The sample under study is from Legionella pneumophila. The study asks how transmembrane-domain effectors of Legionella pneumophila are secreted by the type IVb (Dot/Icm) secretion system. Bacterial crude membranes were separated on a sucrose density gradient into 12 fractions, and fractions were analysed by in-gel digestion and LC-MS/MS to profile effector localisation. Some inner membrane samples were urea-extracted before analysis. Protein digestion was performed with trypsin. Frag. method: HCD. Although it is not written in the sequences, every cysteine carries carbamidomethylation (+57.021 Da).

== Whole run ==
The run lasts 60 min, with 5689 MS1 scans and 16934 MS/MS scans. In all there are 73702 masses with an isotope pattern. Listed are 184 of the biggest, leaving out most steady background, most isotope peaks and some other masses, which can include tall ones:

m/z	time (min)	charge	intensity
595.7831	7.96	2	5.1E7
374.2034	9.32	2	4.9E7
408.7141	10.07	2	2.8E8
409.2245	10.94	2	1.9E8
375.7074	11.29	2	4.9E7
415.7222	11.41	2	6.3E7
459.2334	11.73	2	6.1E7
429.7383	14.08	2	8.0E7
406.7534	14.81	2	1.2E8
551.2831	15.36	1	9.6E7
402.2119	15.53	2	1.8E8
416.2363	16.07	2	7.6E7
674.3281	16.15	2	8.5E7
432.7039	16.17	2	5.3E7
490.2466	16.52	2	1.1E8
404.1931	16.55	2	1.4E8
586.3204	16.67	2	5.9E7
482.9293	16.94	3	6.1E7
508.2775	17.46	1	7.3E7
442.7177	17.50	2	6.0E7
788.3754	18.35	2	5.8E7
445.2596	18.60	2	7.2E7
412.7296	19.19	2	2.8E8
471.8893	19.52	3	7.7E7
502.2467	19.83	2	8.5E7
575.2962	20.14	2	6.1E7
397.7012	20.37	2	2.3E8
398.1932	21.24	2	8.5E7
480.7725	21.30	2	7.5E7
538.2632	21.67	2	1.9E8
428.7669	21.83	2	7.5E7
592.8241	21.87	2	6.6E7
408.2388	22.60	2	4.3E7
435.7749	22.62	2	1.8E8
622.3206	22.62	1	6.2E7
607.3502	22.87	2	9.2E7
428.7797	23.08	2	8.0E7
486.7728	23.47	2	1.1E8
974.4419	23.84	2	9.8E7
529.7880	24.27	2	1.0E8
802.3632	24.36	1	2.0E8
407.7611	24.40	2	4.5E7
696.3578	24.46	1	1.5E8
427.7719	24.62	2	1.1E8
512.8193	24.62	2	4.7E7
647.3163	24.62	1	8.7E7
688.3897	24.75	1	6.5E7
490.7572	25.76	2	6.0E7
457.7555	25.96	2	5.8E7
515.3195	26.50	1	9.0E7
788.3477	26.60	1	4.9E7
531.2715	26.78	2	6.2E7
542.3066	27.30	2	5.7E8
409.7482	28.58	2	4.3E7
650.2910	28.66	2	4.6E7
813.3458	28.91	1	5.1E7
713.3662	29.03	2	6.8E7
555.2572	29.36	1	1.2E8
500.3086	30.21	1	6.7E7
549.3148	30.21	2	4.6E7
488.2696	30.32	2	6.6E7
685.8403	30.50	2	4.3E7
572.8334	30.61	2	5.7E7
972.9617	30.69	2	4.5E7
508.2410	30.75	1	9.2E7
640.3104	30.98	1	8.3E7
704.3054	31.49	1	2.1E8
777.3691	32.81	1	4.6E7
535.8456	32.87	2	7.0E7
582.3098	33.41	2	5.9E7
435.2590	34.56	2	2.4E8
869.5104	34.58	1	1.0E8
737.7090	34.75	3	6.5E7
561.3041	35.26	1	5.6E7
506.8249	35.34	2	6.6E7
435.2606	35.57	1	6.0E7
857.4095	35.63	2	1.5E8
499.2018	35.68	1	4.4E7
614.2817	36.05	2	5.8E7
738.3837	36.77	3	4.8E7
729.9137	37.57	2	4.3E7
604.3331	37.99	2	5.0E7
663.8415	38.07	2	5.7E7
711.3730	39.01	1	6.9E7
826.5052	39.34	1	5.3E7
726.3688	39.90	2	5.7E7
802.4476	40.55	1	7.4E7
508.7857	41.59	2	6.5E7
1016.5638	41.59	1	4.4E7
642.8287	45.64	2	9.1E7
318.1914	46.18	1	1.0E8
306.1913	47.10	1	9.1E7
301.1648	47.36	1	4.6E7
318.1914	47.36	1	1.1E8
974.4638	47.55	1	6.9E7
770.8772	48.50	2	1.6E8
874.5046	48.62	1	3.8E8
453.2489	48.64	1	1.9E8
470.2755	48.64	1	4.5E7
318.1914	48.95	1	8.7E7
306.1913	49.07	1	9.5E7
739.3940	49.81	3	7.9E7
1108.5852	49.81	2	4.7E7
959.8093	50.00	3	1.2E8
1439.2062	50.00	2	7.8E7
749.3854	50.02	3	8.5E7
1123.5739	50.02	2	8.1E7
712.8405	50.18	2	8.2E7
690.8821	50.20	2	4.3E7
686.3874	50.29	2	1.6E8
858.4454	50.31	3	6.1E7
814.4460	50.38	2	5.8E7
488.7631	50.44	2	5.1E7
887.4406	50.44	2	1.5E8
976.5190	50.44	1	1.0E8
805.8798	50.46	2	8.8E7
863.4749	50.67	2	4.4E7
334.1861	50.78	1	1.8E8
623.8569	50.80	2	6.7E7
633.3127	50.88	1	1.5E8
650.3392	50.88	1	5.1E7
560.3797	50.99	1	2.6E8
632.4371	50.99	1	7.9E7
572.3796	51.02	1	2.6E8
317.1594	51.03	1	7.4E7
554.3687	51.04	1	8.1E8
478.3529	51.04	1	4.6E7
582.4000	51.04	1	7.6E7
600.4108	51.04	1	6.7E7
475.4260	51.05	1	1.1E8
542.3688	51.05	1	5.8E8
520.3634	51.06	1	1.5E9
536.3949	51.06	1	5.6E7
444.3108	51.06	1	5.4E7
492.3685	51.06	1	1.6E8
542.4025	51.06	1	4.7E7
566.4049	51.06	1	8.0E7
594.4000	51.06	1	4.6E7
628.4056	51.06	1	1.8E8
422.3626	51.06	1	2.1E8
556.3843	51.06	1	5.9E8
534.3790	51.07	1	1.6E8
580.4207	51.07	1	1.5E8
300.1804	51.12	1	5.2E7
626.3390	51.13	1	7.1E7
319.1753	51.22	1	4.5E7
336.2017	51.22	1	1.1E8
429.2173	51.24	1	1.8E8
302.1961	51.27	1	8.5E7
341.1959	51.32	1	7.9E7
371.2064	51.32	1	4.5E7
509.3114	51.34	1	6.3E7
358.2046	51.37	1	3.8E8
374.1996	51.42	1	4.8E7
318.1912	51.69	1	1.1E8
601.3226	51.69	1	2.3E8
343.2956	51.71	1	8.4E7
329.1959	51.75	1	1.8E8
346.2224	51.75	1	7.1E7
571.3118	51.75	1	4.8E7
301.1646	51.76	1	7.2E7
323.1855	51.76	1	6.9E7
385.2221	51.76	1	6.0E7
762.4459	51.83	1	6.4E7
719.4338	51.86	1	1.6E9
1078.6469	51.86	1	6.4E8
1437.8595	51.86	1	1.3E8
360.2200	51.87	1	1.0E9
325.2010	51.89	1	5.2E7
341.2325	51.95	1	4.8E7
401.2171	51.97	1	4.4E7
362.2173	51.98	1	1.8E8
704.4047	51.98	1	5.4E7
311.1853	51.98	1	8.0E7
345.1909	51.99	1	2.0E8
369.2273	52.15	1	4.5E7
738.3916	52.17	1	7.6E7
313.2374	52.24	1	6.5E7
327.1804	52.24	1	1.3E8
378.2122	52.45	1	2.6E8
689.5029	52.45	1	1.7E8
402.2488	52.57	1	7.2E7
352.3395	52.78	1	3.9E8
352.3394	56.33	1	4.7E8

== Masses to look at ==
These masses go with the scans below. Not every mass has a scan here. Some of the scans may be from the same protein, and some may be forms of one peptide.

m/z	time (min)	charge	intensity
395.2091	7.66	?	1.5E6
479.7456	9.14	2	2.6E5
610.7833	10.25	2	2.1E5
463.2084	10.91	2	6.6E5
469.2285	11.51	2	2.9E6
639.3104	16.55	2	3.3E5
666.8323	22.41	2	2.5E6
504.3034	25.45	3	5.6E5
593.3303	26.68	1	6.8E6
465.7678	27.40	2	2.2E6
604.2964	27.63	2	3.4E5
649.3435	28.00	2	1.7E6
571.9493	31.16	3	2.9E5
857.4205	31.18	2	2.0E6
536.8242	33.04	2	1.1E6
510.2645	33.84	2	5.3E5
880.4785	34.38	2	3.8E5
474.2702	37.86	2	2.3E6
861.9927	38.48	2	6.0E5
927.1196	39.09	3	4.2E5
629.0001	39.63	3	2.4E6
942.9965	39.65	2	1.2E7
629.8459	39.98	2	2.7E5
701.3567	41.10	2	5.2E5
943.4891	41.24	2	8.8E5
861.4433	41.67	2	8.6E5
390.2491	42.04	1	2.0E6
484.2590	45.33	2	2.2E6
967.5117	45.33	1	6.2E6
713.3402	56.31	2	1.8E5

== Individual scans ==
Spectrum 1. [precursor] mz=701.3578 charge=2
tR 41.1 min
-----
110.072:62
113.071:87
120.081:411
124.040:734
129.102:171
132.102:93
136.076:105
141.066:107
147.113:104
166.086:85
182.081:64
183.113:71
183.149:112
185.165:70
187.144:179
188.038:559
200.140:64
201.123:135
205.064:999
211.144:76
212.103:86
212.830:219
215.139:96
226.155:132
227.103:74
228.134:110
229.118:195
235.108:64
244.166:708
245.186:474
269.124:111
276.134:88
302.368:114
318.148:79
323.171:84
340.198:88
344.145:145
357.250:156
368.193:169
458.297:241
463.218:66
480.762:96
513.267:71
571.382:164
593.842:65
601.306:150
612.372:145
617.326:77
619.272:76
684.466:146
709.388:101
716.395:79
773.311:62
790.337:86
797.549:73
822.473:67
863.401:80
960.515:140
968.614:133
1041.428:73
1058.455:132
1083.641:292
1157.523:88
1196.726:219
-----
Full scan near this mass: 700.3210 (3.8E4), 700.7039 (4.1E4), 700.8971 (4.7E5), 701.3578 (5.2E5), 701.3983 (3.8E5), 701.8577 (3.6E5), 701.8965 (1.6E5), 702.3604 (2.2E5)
Fragment assignments: {"y1 +L": 132.102, "y2 +I": 245.186, "y6": 612.372, "b2 +LD": 229.118, "b3 +D": 344.145, "b5 +FQ": 619.272, "b7 +GN": 790.337, "b10 +PNG": 1058.455, "b11 +V": 1157.523, "y7-NH3": 709.388, "b7-NH3": 773.311, "b10-NH3": 1041.428, "a2": 201.123, "int(GNP)": 269.124, "int(PNGV)": 368.193, "imm F": 120.081}
Candidates, best first: {"LDDFQGNPNGVIL": 0.99}
Protein: Alginate O-acetyltransferase (JBJ86_10535, A0AAN5T220)

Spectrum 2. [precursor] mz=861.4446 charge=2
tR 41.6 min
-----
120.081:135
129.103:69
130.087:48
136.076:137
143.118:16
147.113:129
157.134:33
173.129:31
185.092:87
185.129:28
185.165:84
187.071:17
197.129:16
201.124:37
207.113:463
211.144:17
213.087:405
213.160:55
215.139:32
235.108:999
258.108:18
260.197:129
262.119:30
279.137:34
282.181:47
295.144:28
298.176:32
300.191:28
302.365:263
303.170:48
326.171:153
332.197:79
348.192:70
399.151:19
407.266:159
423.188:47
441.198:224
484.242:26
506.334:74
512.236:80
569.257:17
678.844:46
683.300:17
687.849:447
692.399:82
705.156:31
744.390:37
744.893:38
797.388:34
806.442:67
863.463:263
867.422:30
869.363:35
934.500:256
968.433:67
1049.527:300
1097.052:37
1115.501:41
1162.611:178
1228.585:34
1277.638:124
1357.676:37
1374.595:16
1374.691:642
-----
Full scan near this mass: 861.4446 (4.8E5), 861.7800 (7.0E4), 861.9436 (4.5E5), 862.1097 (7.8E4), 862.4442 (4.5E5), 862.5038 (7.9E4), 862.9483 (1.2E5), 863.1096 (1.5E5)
Fragment assignments: {"y1 +K": 147.113, "y2 +L": 260.197, "y3 +F": 407.266, "y4 +V": 506.334, "y6 +GE": 692.399, "y7 +N": 806.442, "y8 +G": 863.463, "y9 +A": 934.500, "y10 +D": 1049.527, "y11 +L": 1162.611, "y12 +D": 1277.638, "y13 +P": 1374.691, "y13²⁺": 687.849, "y14²⁺ +I": 744.390, "b2 +AY": 235.108, "b3 +I": 348.192, "y1-H2O": 129.103, "y1-NH3": 130.087, "y13-NH3": 1357.676, "y13-H2O²⁺": 678.844, "a2": 207.113, "int(PD-CO)": 185.092, "int(DA)": 187.071, "int(IP)": 211.144, "int(PD)": 213.087, "int(IPD)": 326.171, "int(PDLD)": 441.198, "int(PDLDA)": 512.236, "int(PDLDAG)": 569.257, "imm F": 120.081, "imm Y": 136.076, "y14²⁺ 13C": 744.893}
Candidates, best first: {"AYIPDLDAGNGEVFLK": 0.99}
Protein: Alginate O-acetyltransferase (JBJ86_10535, A0AAN5T220)

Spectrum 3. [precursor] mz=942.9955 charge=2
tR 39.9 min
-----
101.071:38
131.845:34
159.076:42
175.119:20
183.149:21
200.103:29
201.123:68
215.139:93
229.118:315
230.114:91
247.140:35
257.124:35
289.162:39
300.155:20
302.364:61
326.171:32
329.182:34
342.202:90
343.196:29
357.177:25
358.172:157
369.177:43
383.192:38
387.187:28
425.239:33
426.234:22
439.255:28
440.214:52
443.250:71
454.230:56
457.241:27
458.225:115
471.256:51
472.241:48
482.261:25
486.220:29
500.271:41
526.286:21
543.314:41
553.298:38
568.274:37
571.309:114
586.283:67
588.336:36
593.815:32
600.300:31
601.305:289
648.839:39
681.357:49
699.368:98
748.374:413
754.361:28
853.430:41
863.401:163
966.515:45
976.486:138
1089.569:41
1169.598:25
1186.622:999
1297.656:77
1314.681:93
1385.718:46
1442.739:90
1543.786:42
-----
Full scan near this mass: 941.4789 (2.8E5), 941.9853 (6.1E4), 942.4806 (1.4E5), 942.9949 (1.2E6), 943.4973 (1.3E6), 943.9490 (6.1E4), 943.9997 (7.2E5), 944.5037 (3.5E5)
Fragment assignments: {"y1 +R": 175.119, "y3 +GG": 289.162, "y6 +PNT": 601.305, "y7 +F": 748.374, "y8 +D": 863.401, "y9 +L": 976.486, "y10 +I": 1089.569, "y11 +P": 1186.622, "y11²⁺": 593.815, "y12 +Q": 1314.681, "y13 +A": 1385.718, "y14 +G": 1442.739, "y15 +T": 1543.786, "b2 +VE": 229.118, "b3 +I": 342.202, "b4 +T": 443.250, "b5 +G": 500.271, "b6 +A": 571.309, "b7 +Q": 699.368, "y11-NH3": 1169.598, "y12-NH3": 1297.656, "y12-H2O²⁺": 648.839, "b4-H2O": 425.239, "b5-H2O": 482.261, "b6-H2O": 553.298, "b7-H2O": 681.357, "a2": 201.123, "a6": 543.314, "int(TG)": 159.076, "int(AQ)": 200.103, "int(IT)": 215.139, "int(TGA)": 230.114, "int(GAQ)": 257.124, "int(ITGA)": 343.196, "int(TGAQ)": 358.172, "int(PILD)": 439.255, "imm Q": 101.071}
Candidates, best first: {"VEITGAQPILDFPNTGGR": 0.99}
Protein: Lpg1974 family pore-forming outer membrane protein (O6C86_10850, A0AAP3HGA8)

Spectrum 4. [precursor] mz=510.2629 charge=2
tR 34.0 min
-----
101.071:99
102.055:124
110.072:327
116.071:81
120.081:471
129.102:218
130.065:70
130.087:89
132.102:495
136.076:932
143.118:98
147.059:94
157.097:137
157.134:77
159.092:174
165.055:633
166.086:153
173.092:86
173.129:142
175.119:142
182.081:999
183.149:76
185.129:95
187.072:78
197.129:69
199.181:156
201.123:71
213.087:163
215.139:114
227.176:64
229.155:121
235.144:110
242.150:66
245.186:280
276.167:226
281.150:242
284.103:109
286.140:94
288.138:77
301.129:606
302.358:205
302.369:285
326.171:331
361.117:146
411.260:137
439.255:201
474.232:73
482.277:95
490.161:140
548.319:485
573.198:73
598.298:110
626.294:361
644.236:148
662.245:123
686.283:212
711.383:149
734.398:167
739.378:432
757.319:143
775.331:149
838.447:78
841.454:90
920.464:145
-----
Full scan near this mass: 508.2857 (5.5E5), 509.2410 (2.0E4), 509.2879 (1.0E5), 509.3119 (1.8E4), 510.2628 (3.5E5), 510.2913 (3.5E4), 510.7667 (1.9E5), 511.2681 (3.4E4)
Fragment assignments: {"y1 +Y": 182.081, "y2 +V": 281.150, "b2 +YH": 301.129, "b5 +PDL": 626.294, "b6 +I": 739.378, "b7 +V": 838.447, "a5": 598.298, "a6": 711.383, "int(PDL)": 326.171, "int(PDLI)": 439.255, "imm H": 110.072, "imm Y": 136.076}
Candidates, best first: {"YHPDLIVY": 0.95}
Protein: Alginate O-acetyltransferase (JBJ86_10535, A0AAN5T220)

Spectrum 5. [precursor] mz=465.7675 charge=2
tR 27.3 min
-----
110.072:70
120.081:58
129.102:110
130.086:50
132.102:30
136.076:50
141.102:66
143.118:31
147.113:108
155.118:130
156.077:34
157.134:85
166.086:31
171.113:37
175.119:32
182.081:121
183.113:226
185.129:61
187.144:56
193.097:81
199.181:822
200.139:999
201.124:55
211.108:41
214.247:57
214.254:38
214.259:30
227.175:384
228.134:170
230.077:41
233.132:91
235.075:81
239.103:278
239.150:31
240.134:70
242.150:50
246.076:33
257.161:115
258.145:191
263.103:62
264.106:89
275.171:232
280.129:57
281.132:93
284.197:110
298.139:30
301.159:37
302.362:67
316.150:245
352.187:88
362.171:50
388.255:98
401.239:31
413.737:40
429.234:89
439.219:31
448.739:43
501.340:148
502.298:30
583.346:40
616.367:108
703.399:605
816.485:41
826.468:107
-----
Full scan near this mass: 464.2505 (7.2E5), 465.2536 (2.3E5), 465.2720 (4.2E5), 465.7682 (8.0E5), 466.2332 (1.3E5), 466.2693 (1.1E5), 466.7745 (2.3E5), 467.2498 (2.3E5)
Fragment assignments: {"y1 +K": 147.113, "y2 +Q": 275.171, "y3 +I": 388.255, "y4 +L": 501.340, "y5 +D": 616.367, "y6 +S": 703.399, "y7 +L": 816.485, "b2 +NL": 228.134, "y1-H2O": 129.102, "y1-NH3": 130.086, "y2-H2O": 257.161, "y2-NH3": 258.145, "b2-NH3": 211.108, "b3-NH3": 298.139, "a2": 200.139, "int(LSD)": 316.150, "int(LSDL)": 429.234}
Candidates, best first: {"NLSDLIQK": 0.99}
Protein: Alginate O-acetyltransferase (JBJ86_10535, A0AAN5T220)

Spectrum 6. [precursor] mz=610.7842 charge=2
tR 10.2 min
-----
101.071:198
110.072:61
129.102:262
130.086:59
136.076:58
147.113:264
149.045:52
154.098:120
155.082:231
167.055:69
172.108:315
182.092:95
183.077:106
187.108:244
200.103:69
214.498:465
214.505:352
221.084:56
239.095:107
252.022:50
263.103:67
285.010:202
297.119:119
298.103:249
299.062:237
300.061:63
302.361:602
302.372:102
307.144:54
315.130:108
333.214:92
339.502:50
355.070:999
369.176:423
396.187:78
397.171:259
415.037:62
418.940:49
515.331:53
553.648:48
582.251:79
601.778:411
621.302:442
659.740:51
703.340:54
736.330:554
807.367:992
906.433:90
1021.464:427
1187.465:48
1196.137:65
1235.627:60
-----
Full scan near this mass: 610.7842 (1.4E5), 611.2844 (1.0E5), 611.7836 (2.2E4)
Fragment assignments: {"y1 +K": 147.113, "y3 +SV": 333.214, "y5 +CQ": 621.302, "y6 +D": 736.330, "y7 +A": 807.367, "y8 +V": 906.433, "y9 +D": 1021.464, "b2 +QA": 200.103, "b3 +D": 315.130, "y1-H2O": 129.102, "y1-NH3": 130.086, "b2-H2O": 182.092, "b2-NH3": 183.077, "b3-H2O": 297.119, "b3-NH3": 298.103, "b4-H2O": 396.187, "b4-NH3": 397.171, "b6-H2O": 582.251, "a1": 101.071, "a2": 172.108, "parent-H2O²⁺": 601.778, "int(SV)": 187.108}
Candidates, best first: {"QADVADCQSVK": 0.99}
Protein: Enoyl-[acyl-carrier-protein] reductase FabL (fabL, A0AAN5Q458)

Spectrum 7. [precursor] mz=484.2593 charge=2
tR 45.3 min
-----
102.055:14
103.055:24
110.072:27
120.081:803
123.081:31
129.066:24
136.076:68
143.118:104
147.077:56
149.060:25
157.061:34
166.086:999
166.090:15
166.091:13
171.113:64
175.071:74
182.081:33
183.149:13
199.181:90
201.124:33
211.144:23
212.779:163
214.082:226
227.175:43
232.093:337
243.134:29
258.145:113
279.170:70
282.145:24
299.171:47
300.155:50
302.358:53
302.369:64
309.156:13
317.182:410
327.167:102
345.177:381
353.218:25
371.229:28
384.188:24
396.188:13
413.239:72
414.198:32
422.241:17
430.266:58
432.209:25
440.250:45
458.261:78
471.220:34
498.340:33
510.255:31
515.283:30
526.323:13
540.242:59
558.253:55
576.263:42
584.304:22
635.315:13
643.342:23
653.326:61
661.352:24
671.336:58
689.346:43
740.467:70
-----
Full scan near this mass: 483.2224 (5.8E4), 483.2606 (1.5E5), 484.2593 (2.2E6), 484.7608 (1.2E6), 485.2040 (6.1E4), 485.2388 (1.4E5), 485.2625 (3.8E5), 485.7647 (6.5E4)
Fragment assignments: {"y1 +F": 166.086, "y2 +L": 279.170, "y5 +SSG": 510.255, "b2 +SS": 175.071, "b3 +G": 232.093, "b4 +L": 345.177, "b5 +I": 458.261, "b8 +SSG": 689.346, "b2-H2O": 157.061, "b3-H2O": 214.082, "b4-H2O": 327.167, "b5-H2O": 440.250, "b8-H2O": 671.336, "a2": 147.077, "a4": 317.182, "a5": 430.266, "a8": 661.352, "int(GL-CO)": 143.118, "int(GL)": 171.113, "int(LI-CO)": 199.181, "int(IS)": 201.124, "int(LI)": 227.175, "int(SGL)": 258.145, "int(SGLI)": 371.229, "imm F": 120.081}
Candidates, best first: {"SSGLISSGLF": 0.99}
Protein: Lpg1974 family pore-forming outer membrane protein (O6C86_10850, A0AAP3HGA8)

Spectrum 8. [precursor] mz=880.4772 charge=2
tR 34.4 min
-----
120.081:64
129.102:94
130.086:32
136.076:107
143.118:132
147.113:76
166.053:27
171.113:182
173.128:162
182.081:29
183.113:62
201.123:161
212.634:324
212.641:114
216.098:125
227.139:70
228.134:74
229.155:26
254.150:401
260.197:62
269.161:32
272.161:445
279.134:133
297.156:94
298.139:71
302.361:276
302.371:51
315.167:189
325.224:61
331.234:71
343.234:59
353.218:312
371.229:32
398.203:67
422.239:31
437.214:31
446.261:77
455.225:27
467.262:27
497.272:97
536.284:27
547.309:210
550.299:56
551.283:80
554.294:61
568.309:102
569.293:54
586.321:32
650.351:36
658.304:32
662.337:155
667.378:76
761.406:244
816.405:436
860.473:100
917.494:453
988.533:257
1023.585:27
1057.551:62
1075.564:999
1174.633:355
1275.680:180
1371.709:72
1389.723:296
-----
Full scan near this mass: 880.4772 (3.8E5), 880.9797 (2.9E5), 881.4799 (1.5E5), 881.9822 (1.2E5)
Fragment assignments: {"y1 +K": 147.113, "y2 +L": 260.197, "y3 +A": 331.234, "y4 +D": 446.261, "y5 +T": 547.309, "y6 +D": 662.337, "y7 +V": 761.406, "y8 +V": 860.473, "y9 +G": 917.494, "y10 +A": 988.533, "y11 +S": 1075.564, "y12 +V": 1174.633, "y13 +T": 1275.680, "y14 +N": 1389.723, "b2 +GI": 171.113, "b3 +T": 272.161, "b4 +V": 371.229, "b6 +NT": 586.321, "y1-H2O": 129.102, "y1-NH3": 130.086, "y11-H2O": 1057.551, "y14-H2O": 1371.709, "b3-H2O": 254.150, "b4-H2O": 353.218, "b5-H2O": 467.262, "b6-H2O": 568.309, "b6-NH3": 569.293, "b7-H2O": 667.378, "a2": 143.118, "a4": 343.234, "int(TV-CO)": 173.128, "int(TV-H2O)": 183.113, "int(TV)": 201.123, "int(NT)": 216.098, "int(AGV)": 228.134, "int(TVN-H2O)": 297.156, "int(TVN)": 315.167}
Candidates, best first: {"GITVNTVSAGVVDTDALK": 0.99}
Protein: Enoyl-[acyl-carrier-protein] reductase FabL (fabL, A0AAN5Q458)

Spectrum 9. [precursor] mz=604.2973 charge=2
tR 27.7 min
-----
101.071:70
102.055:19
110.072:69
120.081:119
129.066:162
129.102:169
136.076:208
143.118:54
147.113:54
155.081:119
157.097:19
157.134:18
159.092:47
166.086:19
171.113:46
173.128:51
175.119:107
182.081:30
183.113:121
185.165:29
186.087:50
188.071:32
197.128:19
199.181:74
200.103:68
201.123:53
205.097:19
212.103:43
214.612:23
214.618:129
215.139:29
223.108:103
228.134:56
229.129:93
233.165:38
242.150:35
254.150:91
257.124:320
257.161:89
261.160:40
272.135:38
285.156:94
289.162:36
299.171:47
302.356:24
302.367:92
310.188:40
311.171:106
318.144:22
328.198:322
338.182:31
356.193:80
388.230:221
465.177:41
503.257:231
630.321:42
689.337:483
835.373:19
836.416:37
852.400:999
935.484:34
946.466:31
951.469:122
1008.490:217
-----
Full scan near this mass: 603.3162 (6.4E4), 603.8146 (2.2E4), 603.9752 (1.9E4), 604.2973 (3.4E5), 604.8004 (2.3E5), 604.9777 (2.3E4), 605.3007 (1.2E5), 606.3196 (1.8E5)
Fragment assignments: {"y1 +R": 175.119, "y2 +N": 289.162, "y3 +V": 388.230, "y4 +D": 503.257, "y5 +W": 689.337, "y6 +Y": 852.400, "y7 +V": 951.469, "y8 +G": 1008.490, "b2 +AG": 129.066, "b3 +A": 200.103, "b4 +G": 257.124, "b5 +V": 356.193, "y2-NH3": 272.135, "y6-NH3": 835.373, "b5-H2O": 338.182, "a2": 101.071, "a4": 229.129, "a5": 328.198, "int(GV-CO)": 129.102, "int(GV)": 157.097, "int(GAG)": 186.087, "int(AGV)": 228.134, "int(GAGV)": 285.156, "int(YWD)": 465.177, "imm Y": 136.076, "imm W": 159.092}
Candidates, best first: {"AGAGVYWDVNR": 0.99}
Protein: Lpg1974 family pore-forming outer membrane protein (O6C86_10850, A0AAP3HGA8)

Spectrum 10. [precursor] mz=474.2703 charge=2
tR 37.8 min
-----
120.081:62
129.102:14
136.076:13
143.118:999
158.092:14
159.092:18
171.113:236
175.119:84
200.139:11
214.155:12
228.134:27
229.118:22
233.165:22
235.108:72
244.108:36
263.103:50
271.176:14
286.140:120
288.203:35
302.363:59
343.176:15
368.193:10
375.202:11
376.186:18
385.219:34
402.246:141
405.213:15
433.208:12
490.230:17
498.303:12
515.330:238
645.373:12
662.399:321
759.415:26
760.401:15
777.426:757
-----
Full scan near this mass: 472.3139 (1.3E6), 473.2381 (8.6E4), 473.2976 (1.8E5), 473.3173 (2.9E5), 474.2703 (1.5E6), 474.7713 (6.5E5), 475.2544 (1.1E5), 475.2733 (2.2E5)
Fragment assignments: {"y1 +R": 175.119, "y2 +L": 288.203, "y3 +N": 402.246, "y4 +I": 515.330, "y5 +F": 662.399, "y6 +D": 777.426, "b2 +GI": 171.113, "b3 +D": 286.140, "b4 +F": 433.208, "y1-NH3": 158.092, "y2-NH3": 271.176, "y3-NH3": 385.219, "y4-NH3": 498.303, "y5-NH3": 645.373, "y6-H2O": 759.415, "y6-NH3": 760.401, "a2": 143.118, "a4": 405.213, "int(IN-CO)": 200.139, "int(IN)": 228.134, "int(ID)": 229.118, "int(DF-CO)": 235.108, "int(DF)": 263.103, "int(FIN)": 375.202, "int(IDF)": 376.186, "int(DFIN)": 490.230, "imm F": 120.081}
Candidates, best first: {"GIDFINLR": 0.99}
Protein: Alginate O-acetyltransferase (JBJ86_10535, A0AAN5T220)

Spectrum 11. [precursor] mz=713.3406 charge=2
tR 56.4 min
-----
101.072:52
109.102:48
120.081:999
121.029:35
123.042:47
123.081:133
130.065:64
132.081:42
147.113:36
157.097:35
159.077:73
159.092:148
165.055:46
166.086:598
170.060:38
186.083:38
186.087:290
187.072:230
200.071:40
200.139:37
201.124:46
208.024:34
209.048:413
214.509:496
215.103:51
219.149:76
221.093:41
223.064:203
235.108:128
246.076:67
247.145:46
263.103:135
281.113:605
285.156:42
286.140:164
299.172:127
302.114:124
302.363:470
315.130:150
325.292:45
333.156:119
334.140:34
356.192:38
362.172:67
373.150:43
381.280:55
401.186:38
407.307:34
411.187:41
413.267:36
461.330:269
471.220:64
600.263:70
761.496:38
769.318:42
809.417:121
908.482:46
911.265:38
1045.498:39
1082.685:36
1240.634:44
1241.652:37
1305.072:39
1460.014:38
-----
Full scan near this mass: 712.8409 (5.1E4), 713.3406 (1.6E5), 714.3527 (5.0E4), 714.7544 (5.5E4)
Fragment assignments: -
Candidates, best first: unassigned

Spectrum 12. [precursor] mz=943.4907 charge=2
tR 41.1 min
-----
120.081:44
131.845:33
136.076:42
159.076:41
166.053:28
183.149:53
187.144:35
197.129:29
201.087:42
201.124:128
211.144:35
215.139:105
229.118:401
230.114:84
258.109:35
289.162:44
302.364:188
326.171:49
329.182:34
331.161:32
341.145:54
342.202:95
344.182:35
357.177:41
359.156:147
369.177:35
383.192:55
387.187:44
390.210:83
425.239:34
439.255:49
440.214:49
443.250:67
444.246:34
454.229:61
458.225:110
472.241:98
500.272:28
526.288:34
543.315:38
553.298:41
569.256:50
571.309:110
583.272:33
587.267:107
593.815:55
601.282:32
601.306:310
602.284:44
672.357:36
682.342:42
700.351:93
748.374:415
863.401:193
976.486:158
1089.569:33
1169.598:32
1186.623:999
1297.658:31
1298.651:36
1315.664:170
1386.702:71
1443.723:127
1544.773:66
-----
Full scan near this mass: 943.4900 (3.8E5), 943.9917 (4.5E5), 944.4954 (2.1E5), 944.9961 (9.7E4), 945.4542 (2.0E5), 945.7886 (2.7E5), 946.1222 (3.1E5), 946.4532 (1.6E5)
Against scan 3, this peptide measures about 0.99 Da heavier. Shared peaks include scan 3's y3, y6, y7, y8, y9, y10, y11 and y11²⁺. Shifted by that mass: that scan's b7 to 700.351, y12 to 1315.664, y13 to 1386.702, y14 to 1443.723, y15 to 1544.773.
Fragment assignments: {"y3 +GGR": 289.162, "y4 +T": 390.210, "y6 +PN": 601.306, "y7 +F": 748.374, "y8 +D": 863.401, "y9 +L": 976.486, "y10 +I": 1089.569, "y11 +P": 1186.623, "y11²⁺": 593.815, "y12 +Q[Deamidated]": 1315.664, "y13 +A": 1386.702, "y14 +G": 1443.723, "y15 +T": 1544.773, "b2 +VE": 229.118, "b3 +I": 342.202, "b4 +T": 443.250, "b5 +G": 500.272, "b6 +A": 571.309, "b7 +Q[Deamidated]": 700.351, "y11-NH3": 1169.598, "y12-H2O": 1297.658, "b4-H2O": 425.239, "b6-H2O": 553.298, "b7-H2O": 682.342, "a2": 201.124, "a6": 543.315, "a7": 672.357, "int(TG)": 159.076, "int(PI-CO)": 183.149, "int(IT-CO)": 187.144, "int(IT-H2O)": 197.129, "int(AQ[Deamidated])": 201.087, "int(PI)": 211.144, "int(IT)": 215.139, "int(TGA)": 230.114, "int(GAQ[Deamidated])": 258.109, "int(EIT-H2O)": 326.171, "int(EIT)": 344.182, "int(TGAQ[Deamidated])": 359.156, "int(PILD)": 439.255, "imm F": 120.081, "y12-H2O 13C": 1298.651}
Candidates, best first: {"VEITGAQ[Deamidated]PILDFPNTGGR": 0.99}
Protein: Lpg1974 family pore-forming outer membrane protein (O6C86_10850, A0AAP3HGA8)

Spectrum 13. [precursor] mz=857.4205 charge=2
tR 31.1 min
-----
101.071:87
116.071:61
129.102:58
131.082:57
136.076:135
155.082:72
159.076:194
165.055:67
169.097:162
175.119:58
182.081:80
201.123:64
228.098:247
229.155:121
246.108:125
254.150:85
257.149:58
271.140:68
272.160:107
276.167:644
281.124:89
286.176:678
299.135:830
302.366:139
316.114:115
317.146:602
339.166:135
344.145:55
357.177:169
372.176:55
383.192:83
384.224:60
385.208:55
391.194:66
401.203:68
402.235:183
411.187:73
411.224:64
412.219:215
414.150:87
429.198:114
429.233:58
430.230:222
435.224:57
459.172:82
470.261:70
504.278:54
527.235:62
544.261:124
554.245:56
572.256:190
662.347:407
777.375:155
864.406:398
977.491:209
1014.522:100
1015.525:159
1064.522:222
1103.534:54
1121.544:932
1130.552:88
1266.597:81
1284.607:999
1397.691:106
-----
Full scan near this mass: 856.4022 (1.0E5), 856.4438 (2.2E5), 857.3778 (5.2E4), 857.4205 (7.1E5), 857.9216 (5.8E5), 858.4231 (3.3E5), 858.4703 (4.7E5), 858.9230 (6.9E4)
Fragment assignments: {"y1 +R": 175.119, "y2 +T": 276.167, "y3 +D": 391.194, "y4 +L": 504.278, "y6 +GT": 662.347, "y7 +D": 777.375, "y8 +S": 864.406, "y9 +L": 977.491, "y10 +S": 1064.522, "y11 +G": 1121.544, "y12 +Y": 1284.607, "y13 +I": 1397.691, "b2 +SA": 159.076, "b3 +S": 246.108, "b4 +A": 317.146, "b5 +I": 430.230, "y11-H2O": 1103.534, "y12-H2O": 1266.597, "b3-H2O": 228.098, "b4-H2O": 299.135, "b5-H2O": 412.219, "a2": 131.082, "a5": 402.235, "int(SL)": 201.123, "int(SAI-H2O)": 254.150, "int(SAI)": 272.160, "int(SAIY)": 435.224, "imm Y": 136.076}
Candidates, best first: {"SASAIYGSLSDGTLDTR": 0.99}
Protein: Lpg1974 family pore-forming outer membrane protein (O6C86_10850, A0AAP3HGA8)

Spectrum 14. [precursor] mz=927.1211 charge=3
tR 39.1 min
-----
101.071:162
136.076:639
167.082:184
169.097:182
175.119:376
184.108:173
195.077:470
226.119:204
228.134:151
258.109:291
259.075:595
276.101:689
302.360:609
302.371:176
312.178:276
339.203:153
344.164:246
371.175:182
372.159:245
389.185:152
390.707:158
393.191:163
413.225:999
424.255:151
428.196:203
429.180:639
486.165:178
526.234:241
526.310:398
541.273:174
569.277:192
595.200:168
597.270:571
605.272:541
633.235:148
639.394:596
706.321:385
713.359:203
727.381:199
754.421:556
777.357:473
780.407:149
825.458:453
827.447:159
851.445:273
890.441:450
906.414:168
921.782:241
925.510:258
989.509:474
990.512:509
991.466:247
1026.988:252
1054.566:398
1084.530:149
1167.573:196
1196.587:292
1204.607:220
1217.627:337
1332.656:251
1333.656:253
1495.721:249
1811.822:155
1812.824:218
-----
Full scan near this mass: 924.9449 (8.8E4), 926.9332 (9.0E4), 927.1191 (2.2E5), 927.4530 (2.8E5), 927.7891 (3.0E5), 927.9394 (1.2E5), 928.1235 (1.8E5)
Fragment assignments: {"y1 +R": 175.119, "y2 +H": 312.178, "y3 +T": 413.225, "y4 +I": 526.310, "y5 +L": 639.394, "y6 +D": 754.421, "y7 +A": 825.458, "y9 +QT": 1054.566, "y10 +Y": 1217.627, "y11 +D": 1332.656, "y12 +Y": 1495.721, "y15 +NSD": 1811.822, "y15²⁺": 906.414, "y17²⁺ +AV": 991.466, "y18²⁺ +A": 1026.988, "y21²⁺ +PAL": 1167.573, "b2 +QM[Oxidation]": 276.101, "b3 +I": 389.185, "b7": 727.381, "b2-NH3": 259.075, "b3-H2O": 371.175, "b3-NH3": 372.159, "b4-H2O": 428.196, "b4-NH3": 429.180, "b5-NH3": 526.234, "b6-NH3": 597.270, "b8-H2O": 780.407, "b9-H2O": 851.445, "a1": 101.071, "int(PA)": 169.097, "int(GPA)": 226.119, "int(IGPA)": 339.203, "int(PALAA)": 424.255, "imm Y": 136.076, "y11 13C": 1333.656, "y15 13C": 1812.824}
Candidates, best first: {"QM[Oxidation]IGPALAAVNSDYDYQTADLITHR": 0.99}
Protein: Lpg1974 family pore-forming outer membrane protein (O6C86_10850, A0AAP3HGA8)

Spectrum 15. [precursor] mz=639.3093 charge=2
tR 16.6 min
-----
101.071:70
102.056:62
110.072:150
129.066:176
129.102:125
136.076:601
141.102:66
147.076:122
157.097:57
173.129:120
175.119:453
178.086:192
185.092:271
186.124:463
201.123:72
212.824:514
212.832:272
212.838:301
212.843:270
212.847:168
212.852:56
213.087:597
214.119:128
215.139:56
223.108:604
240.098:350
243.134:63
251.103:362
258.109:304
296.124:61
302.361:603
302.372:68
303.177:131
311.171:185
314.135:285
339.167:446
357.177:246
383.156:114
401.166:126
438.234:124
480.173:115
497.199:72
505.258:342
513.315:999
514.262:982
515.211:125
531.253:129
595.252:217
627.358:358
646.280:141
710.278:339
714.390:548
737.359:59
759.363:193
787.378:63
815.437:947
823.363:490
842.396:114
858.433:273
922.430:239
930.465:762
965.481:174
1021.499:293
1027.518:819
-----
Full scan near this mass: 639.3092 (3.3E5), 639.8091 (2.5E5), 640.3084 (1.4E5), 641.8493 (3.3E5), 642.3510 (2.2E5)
Fragment assignments: {"y1 +R": 175.119, "y2 +Q": 303.177, "y4 +PI": 513.315, "y5 +N": 627.358, "y6 +S": 714.390, "y7 +T": 815.437, "y8 +D": 930.465, "y9 +P": 1027.518, "y9²⁺": 514.262, "b2 +YS": 251.103, "y9-H2O²⁺": 505.258, "a2": 223.108, "int(SP-CO)": 157.097, "int(SP)": 185.092, "int(PD)": 213.087, "int(PDT-H2O)": 296.124, "int(PDT)": 314.135, "int(SPDT)": 401.166, "int(PDTSN)": 515.211, "imm Q": 101.071, "imm Y": 136.076}
Candidates, best first: {"YSPDTSNPIQR": 0.99}
Protein: Alpha/beta hydrolase (JBJ86_12175, A0AAN5PJF8)

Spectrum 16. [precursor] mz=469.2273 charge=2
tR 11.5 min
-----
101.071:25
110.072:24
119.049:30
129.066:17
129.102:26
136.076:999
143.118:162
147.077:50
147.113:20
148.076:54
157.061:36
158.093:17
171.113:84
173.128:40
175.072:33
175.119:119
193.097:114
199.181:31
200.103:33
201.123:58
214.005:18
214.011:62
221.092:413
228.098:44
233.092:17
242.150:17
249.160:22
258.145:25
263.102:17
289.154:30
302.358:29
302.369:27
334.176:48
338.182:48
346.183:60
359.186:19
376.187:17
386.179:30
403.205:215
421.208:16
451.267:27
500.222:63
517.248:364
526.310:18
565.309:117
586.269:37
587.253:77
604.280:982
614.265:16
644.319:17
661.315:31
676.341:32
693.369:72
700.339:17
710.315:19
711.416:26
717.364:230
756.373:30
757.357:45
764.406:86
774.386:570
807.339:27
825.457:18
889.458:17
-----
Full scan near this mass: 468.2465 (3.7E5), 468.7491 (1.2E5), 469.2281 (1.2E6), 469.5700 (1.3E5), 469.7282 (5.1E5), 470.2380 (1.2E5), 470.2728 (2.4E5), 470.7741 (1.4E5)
Fragment assignments: {"y1 +R": 175.119, "y3 +GN": 346.183, "y4 +G": 403.205, "y5 +N": 517.248, "y6 +S": 604.280, "y7 +L": 717.364, "y7²⁺": 359.186, "y8 +G": 774.386, "b2 +YG": 221.092, "b3 +L": 334.176, "b4 +S": 421.208, "y1-NH3": 158.093, "y4-NH3": 386.179, "y5-NH3": 500.222, "y6-H2O": 586.269, "y6-NH3": 587.253, "y7-NH3": 700.339, "y8-H2O": 756.373, "y8-NH3": 757.357, "a2": 193.097, "int(GL-CO)": 143.118, "int(GL)": 171.113, "int(LS-CO)": 173.128, "int(LS)": 201.123, "int(GLS)": 258.145, "imm Y": 136.076}
Candidates, best first: {"YGLSNGGNR": 0.99}
Protein: Lpg1974 family pore-forming outer membrane protein (O6C86_10850, A0AAP3HGA8)

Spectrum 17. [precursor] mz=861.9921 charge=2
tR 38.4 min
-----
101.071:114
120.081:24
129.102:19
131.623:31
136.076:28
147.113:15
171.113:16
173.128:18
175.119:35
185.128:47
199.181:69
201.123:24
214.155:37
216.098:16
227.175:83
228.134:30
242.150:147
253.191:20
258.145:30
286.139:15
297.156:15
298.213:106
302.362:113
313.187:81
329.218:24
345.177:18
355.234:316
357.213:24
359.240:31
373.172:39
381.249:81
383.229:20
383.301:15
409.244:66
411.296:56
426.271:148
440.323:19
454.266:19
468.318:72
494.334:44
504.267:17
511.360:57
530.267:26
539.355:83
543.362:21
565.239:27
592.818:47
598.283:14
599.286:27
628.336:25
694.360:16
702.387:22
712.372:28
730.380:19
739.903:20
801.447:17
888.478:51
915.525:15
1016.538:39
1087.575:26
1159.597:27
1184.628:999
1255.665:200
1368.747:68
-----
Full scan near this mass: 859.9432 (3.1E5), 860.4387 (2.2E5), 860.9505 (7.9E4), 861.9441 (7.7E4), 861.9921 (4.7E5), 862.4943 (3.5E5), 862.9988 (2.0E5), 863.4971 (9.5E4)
Fragment assignments: {"y1 +R": 175.119, "y3 +AI": 359.240, "y5 +AL": 543.362, "y7 +EE": 801.447, "y8 +S": 888.478, "y9 +Q": 1016.538, "y10 +A": 1087.575, "y11 +P": 1184.628, "y11²⁺": 592.818, "y12 +A": 1255.665, "y12²⁺": 628.336, "y13 +L": 1368.747, "b2 +LL": 227.175, "b3 +Q": 355.234, "b4 +L": 468.318, "b5 +A": 539.355, "y14-H2O²⁺": 739.903, "a2": 199.181, "a4": 440.323, "a5": 511.360, "int(LA)": 185.128, "int(LQ-CO)": 214.155, "int(QS)": 216.098, "int(LQ)": 242.150, "int(PAQ)": 297.156, "int(LAI)": 298.213, "int(QLA)": 313.187, "int(LQLA)": 426.271, "imm Q": 101.071}
Candidates, best first: {"LLQLAPAQSEEALAIR": 0.99}
Protein: Cytochrome c-type biogenesis protein (ccmH, Q8RPN6)

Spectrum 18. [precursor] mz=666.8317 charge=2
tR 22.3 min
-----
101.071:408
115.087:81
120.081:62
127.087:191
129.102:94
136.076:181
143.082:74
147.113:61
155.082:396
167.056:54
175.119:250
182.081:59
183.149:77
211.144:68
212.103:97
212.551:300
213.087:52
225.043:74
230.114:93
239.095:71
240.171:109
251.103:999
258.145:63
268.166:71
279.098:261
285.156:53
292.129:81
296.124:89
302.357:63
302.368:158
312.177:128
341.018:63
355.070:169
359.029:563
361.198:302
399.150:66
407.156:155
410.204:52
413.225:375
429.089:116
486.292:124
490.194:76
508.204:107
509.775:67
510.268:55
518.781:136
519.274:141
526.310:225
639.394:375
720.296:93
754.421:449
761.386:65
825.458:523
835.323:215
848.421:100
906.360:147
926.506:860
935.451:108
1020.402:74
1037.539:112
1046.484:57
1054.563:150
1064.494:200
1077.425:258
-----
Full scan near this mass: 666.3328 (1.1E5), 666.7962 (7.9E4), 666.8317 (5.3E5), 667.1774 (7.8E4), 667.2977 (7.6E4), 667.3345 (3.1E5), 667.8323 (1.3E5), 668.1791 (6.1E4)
Relative to scan 14, the neutral mass is about 1446.69 Da lighter. Recurring here: that scan's y1, y2, y3, y4, y5, y6, y7 and y9.
Fragment assignments: {"y1 +R": 175.119, "y2 +H": 312.177, "y3 +T": 413.225, "y4 +I": 526.310, "y5 +L": 639.394, "y6 +D": 754.421, "y7 +A": 825.458, "y8 +T": 926.506, "y9 +Q": 1054.563, "b2 +DY": 279.098, "b3 +Q": 407.156, "b4 +T": 508.204, "y9-NH3": 1037.539, "y9-H2O²⁺": 518.781, "y9-NH3²⁺": 519.274, "b4-H2O": 490.194, "a2": 251.103, "int(QT-H2O)": 212.103, "int(QT)": 230.114, "int(YQ)": 292.129, "imm Q": 101.071, "imm Y": 136.076}
Candidates, best first: {"DYQTADLITHR": 0.99}
Protein: Lpg1974 family pore-forming outer membrane protein (O6C86_10850, A0AAP3HGA8)

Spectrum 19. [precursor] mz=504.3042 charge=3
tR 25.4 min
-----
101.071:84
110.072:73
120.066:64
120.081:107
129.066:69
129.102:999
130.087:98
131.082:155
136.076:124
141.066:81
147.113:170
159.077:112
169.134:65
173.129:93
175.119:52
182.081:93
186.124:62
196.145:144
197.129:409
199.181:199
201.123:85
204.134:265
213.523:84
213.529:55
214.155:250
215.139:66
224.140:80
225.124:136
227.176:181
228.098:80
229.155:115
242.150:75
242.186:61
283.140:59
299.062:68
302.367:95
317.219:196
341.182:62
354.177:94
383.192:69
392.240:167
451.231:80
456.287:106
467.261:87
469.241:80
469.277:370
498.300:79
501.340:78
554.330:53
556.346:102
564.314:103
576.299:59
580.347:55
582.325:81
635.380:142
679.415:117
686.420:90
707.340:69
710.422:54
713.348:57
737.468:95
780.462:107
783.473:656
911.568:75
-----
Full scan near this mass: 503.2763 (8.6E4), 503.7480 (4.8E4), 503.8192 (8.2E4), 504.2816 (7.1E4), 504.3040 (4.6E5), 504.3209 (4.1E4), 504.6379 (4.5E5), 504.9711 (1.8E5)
Fragment assignments: {"y1 +K": 147.113, "y2 +G": 204.134, "y3 +L": 317.219, "y5 +AI": 501.340, "y7 +GQ": 686.420, "y8 +P": 783.473, "y8²⁺": 392.240, "y9 +K": 911.568, "y9²⁺": 456.287, "y11²⁺ +SI": 556.346, "y13²⁺ +GT": 635.380, "b2 +QL": 242.150, "y1-H2O": 129.102, "y1-NH3": 130.087, "y2-H2O": 186.124, "b2-H2O": 224.140, "b2-NH3": 225.124, "b4-NH3": 383.192, "b5-H2O": 469.241, "b6-H2O": 582.325, "b7-H2O": 710.422, "a1": 101.071, "a2": 214.155, "parent-H2O³⁺": 498.300, "int(PGQ)": 283.140, "int(PGQA)": 354.177, "int(PGQAI)": 467.261, "int(PGQAIL)": 580.347}
Candidates, best first: {"QLGTSIKPGQAILGK": 0.99}
Protein: Alginate O-acetyltransferase (JBJ86_10535, A0AAN5T220)

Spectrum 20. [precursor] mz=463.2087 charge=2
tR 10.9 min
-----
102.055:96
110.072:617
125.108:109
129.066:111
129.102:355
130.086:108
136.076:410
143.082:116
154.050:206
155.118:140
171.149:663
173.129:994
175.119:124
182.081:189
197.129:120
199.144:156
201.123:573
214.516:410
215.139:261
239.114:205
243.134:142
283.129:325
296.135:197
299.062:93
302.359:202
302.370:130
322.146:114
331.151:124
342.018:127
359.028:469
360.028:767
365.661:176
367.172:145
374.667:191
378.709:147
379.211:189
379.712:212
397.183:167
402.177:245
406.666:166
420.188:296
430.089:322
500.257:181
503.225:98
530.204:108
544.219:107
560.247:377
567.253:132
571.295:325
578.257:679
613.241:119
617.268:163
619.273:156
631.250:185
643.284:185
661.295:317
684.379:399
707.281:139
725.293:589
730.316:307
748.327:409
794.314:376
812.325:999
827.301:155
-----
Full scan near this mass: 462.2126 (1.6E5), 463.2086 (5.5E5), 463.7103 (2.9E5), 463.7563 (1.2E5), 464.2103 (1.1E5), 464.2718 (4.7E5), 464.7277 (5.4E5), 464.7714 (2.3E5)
Fragment assignments: {"y1 +Y": 182.081, "y2 +T": 283.129, "y3 +H": 420.188, "y5 +GT": 578.257, "y6 +M[Oxidation]": 725.293, "y7 +S": 812.325, "y7²⁺": 406.666, "b2 +LS": 201.123, "b6": 643.284, "b6²⁺": 322.146, "y3-H2O": 402.177, "y4-H2O": 503.225, "y5-H2O": 560.247, "y6-CH4SO": 661.295, "y6-H2O": 707.281, "y7-CH4SO": 748.327, "y7-H2O": 794.314, "y7-CH4SO²⁺": 374.667, "a2": 173.129, "int(TH)": 239.114, "int(GTH)": 296.135, "int(GTHT)": 397.183, "imm H": 110.072, "imm Y": 136.076}
Candidates, best first: {"LSM[Oxidation]GTHTY": 0.99}
Protein: Alginate O-acetyltransferase (JBJ86_10535, A0AAN5T220)

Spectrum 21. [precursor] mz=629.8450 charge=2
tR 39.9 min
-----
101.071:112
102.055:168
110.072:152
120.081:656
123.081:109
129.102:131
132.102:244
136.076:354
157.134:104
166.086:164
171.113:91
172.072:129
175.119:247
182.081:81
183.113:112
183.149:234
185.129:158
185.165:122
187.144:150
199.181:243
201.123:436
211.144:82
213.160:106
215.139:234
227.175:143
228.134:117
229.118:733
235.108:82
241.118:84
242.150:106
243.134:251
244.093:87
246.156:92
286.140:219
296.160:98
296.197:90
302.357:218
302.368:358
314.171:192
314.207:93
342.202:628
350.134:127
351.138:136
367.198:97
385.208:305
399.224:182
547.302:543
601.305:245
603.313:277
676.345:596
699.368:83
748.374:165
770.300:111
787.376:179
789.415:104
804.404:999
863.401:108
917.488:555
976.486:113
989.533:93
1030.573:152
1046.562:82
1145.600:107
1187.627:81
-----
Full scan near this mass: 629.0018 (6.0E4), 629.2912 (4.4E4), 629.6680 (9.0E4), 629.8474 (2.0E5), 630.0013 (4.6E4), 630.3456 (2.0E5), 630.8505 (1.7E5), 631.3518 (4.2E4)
Fragment assignments: {"y1 +R": 175.119, "y2 +A": 246.156, "y5 +GML": 547.302, "y6 +E": 676.345, "y7 +Q": 804.404, "y8 +L": 917.488, "y9 +L": 1030.573, "y10 +D": 1145.600, "b2 +LD": 229.118, "b3 +L": 342.202, "y7-NH3": 787.376, "a2": 201.123, "a3": 314.207, "imm Q": 101.071, "imm E": 102.055}
Candidates, best first: {"LDLLQEGMLAR": 0.99}
Protein: Alginate O-acetyltransferase (JBJ86_10535, A0AAN5T220)

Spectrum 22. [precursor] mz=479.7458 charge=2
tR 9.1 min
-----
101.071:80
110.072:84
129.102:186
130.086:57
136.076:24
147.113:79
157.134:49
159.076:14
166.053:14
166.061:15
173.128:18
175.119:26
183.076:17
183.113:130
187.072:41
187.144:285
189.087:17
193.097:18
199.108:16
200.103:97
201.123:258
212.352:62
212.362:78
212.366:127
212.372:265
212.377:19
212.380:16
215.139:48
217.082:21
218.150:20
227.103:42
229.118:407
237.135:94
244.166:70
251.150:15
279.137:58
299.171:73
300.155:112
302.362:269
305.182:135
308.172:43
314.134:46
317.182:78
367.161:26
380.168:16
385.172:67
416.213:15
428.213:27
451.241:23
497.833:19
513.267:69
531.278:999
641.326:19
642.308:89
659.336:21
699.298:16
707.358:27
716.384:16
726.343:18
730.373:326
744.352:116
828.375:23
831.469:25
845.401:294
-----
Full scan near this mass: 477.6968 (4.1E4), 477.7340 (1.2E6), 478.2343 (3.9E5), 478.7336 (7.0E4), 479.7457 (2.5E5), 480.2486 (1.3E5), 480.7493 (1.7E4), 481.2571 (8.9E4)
Fragment assignments: {"y1 +K": 147.113, "y2 +A": 218.150, "y3 +S": 305.182, "y5 +PE": 531.278, "y6 +Q": 659.336, "y7 +A": 730.373, "y8 +D": 845.401, "b2 +LD": 229.118, "b3 +A": 300.155, "b4 +Q": 428.213, "y1-H2O": 129.102, "y1-NH3": 130.086, "y4-H2O": 416.213, "y5-H2O": 513.267, "y6-H2O": 641.326, "y6-NH3": 642.308, "y8-NH3": 828.375, "a2": 201.123, "int(SA)": 159.076, "int(DA)": 187.072, "int(ES-CO)": 189.087, "int(PE-CO)": 199.108, "int(AQ)": 200.103, "int(ES)": 217.082, "int(PE)": 227.103, "int(PES)": 314.134, "int(PESA)": 385.172, "imm Q": 101.071}
Candidates, best first: {"LDAQPESAK": 0.99}
Protein: Cytochrome c-type biogenesis protein (ccmH, Q8RPN6)

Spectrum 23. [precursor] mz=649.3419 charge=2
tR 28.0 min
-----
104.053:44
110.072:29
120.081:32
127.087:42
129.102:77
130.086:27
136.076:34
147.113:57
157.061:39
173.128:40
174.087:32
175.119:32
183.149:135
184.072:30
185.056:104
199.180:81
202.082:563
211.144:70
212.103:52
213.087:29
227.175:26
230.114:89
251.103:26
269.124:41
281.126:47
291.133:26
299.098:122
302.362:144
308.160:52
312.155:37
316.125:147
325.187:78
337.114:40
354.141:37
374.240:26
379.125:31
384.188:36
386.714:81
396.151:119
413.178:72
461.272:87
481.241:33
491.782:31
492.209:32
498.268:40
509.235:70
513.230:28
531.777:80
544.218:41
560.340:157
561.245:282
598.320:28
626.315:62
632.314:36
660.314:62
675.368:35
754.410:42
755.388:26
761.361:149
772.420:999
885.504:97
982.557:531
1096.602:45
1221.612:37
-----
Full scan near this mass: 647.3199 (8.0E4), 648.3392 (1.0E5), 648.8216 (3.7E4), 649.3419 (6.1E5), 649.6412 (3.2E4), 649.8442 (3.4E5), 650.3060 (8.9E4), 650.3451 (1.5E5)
Fragment assignments: {"y1 +K": 147.113, "y3 +NL": 374.240, "y4 +S": 461.272, "y5 +V": 560.340, "y6 +D": 675.368, "y7 +P": 772.420, "y7²⁺": 386.714, "y8 +L": 885.504, "y9 +P": 982.557, "y9²⁺": 491.782, "y10 +N": 1096.602, "b2 +SN": 202.082, "b3 +N": 316.125, "b4 +P": 413.178, "y1-H2O": 129.102, "y1-NH3": 130.086, "y7-H2O": 754.410, "y7-NH3": 755.388, "b2-H2O": 184.072, "b2-NH3": 185.056, "b3-NH3": 299.098, "b4-NH3": 396.151, "b5-NH3": 509.235, "a2": 174.087, "int(PL-CO)": 183.149, "int(PL)": 211.144, "int(NP)": 212.103, "int(PD)": 213.087, "int(PDV)": 312.155, "int(NPL)": 325.187, "int(PDVSN)": 513.230, "int(PDVSNL)": 626.315}
Candidates, best first: {"SNNPLPDVSNLK": 0.99}
Protein: Alginate O-acetyltransferase (JBJ86_10535, A0AAN5T220)

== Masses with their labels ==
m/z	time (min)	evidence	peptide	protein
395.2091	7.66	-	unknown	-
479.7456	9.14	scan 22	LDAQPESAK	ccmH
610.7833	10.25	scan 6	QADVADCQSVK	fabL
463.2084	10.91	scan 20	LSM[Oxidation]GTHTY	Alginate O-acetyltransferase (A0AAN5T220)
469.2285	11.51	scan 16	YGLSNGGNR	Lpg1974 family pore-forming outer membrane protein (A0AAP3HGA8)
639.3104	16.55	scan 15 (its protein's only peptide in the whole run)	YSPDTSNPIQR	Alpha/beta hydrolase (A0AAN5PJF8) (rests on one peptide)
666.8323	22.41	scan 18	DYQTADLITHR	Lpg1974 family pore-forming outer membrane protein (A0AAP3HGA8)
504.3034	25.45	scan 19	QLGTSIKPGQAILGK	Alginate O-acetyltransferase (A0AAN5T220)
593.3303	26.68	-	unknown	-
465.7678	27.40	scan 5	NLSDLIQK	Alginate O-acetyltransferase (A0AAN5T220)
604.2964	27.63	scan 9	AGAGVYWDVNR	Lpg1974 family pore-forming outer membrane protein (A0AAP3HGA8)
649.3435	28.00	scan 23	SNNPLPDVSNLK	Alginate O-acetyltransferase (A0AAN5T220)
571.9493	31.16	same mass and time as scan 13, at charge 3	SASAIYGSLSDGTLDTR	Lpg1974 family pore-forming outer membrane protein (A0AAP3HGA8)
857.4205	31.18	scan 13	SASAIYGSLSDGTLDTR	Lpg1974 family pore-forming outer membrane protein (A0AAP3HGA8)
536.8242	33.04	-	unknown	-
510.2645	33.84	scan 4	YHPDLIVY	Alginate O-acetyltransferase (A0AAN5T220)
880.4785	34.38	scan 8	GITVNTVSAGVVDTDALK	fabL
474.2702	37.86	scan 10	GIDFINLR	Alginate O-acetyltransferase (A0AAN5T220)
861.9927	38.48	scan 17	LLQLAPAQSEEALAIR	ccmH
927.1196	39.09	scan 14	QM[Oxidation]IGPALAAVNSDYDYQTADLITHR	Lpg1974 family pore-forming outer membrane protein (A0AAP3HGA8)
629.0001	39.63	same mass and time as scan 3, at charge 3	VEITGAQPILDFPNTGGR	Lpg1974 family pore-forming outer membrane protein (A0AAP3HGA8)
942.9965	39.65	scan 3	VEITGAQPILDFPNTGGR	Lpg1974 family pore-forming outer membrane protein (A0AAP3HGA8)
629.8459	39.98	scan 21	LDLLQEGMLAR	Alginate O-acetyltransferase (A0AAN5T220)
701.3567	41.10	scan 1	LDDFQGNPNGVIL	Alginate O-acetyltransferase (A0AAN5T220)
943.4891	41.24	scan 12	VEITGAQ[Deamidated]PILDFPNTGGR	Lpg1974 family pore-forming outer membrane protein (A0AAP3HGA8)
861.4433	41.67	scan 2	AYIPDLDAGNGEVFLK	Alginate O-acetyltransferase (A0AAN5T220)
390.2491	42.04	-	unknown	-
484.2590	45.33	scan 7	SSGLISSGLF	Lpg1974 family pore-forming outer membrane protein (A0AAP3HGA8)
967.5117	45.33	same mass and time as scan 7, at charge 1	SSGLISSGLF	Lpg1974 family pore-forming outer membrane protein (A0AAP3HGA8)
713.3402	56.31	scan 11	unknown	-

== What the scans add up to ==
- Scans 1, 2, 4, 5, 10, 19, 20, 21 and 23: 9 peptides of Alginate O-acetyltransferase (JBJ86_10535, A0AAN5T220). These scans cover residues 89-103, 181-199, 275-286, 301-313, 363-378 and 430-453 of its 519 residues.
- Scans 3, 7, 9, 12, 13, 14, 16 and 18: 7 peptides of Lpg1974 family pore-forming outer membrane protein (O6C86_10850, A0AAP3HGA8). These scans cover residues 36-52, 60-69, 132-156, 221-231, 256-273 and 328-336 of its 356 residues.
- Scans 6 and 8: 2 peptides of Enoyl-[acyl-carrier-protein] reductase FabL (fabL, A0AAN5Q458). These scans cover residues 64-74 and 178-195 of its 252 residues.
- Scans 17 and 22: 2 peptides of Cytochrome c-type biogenesis protein (ccmH, Q8RPN6). These scans cover residues 222-230 and 326-341 of its 360 residues.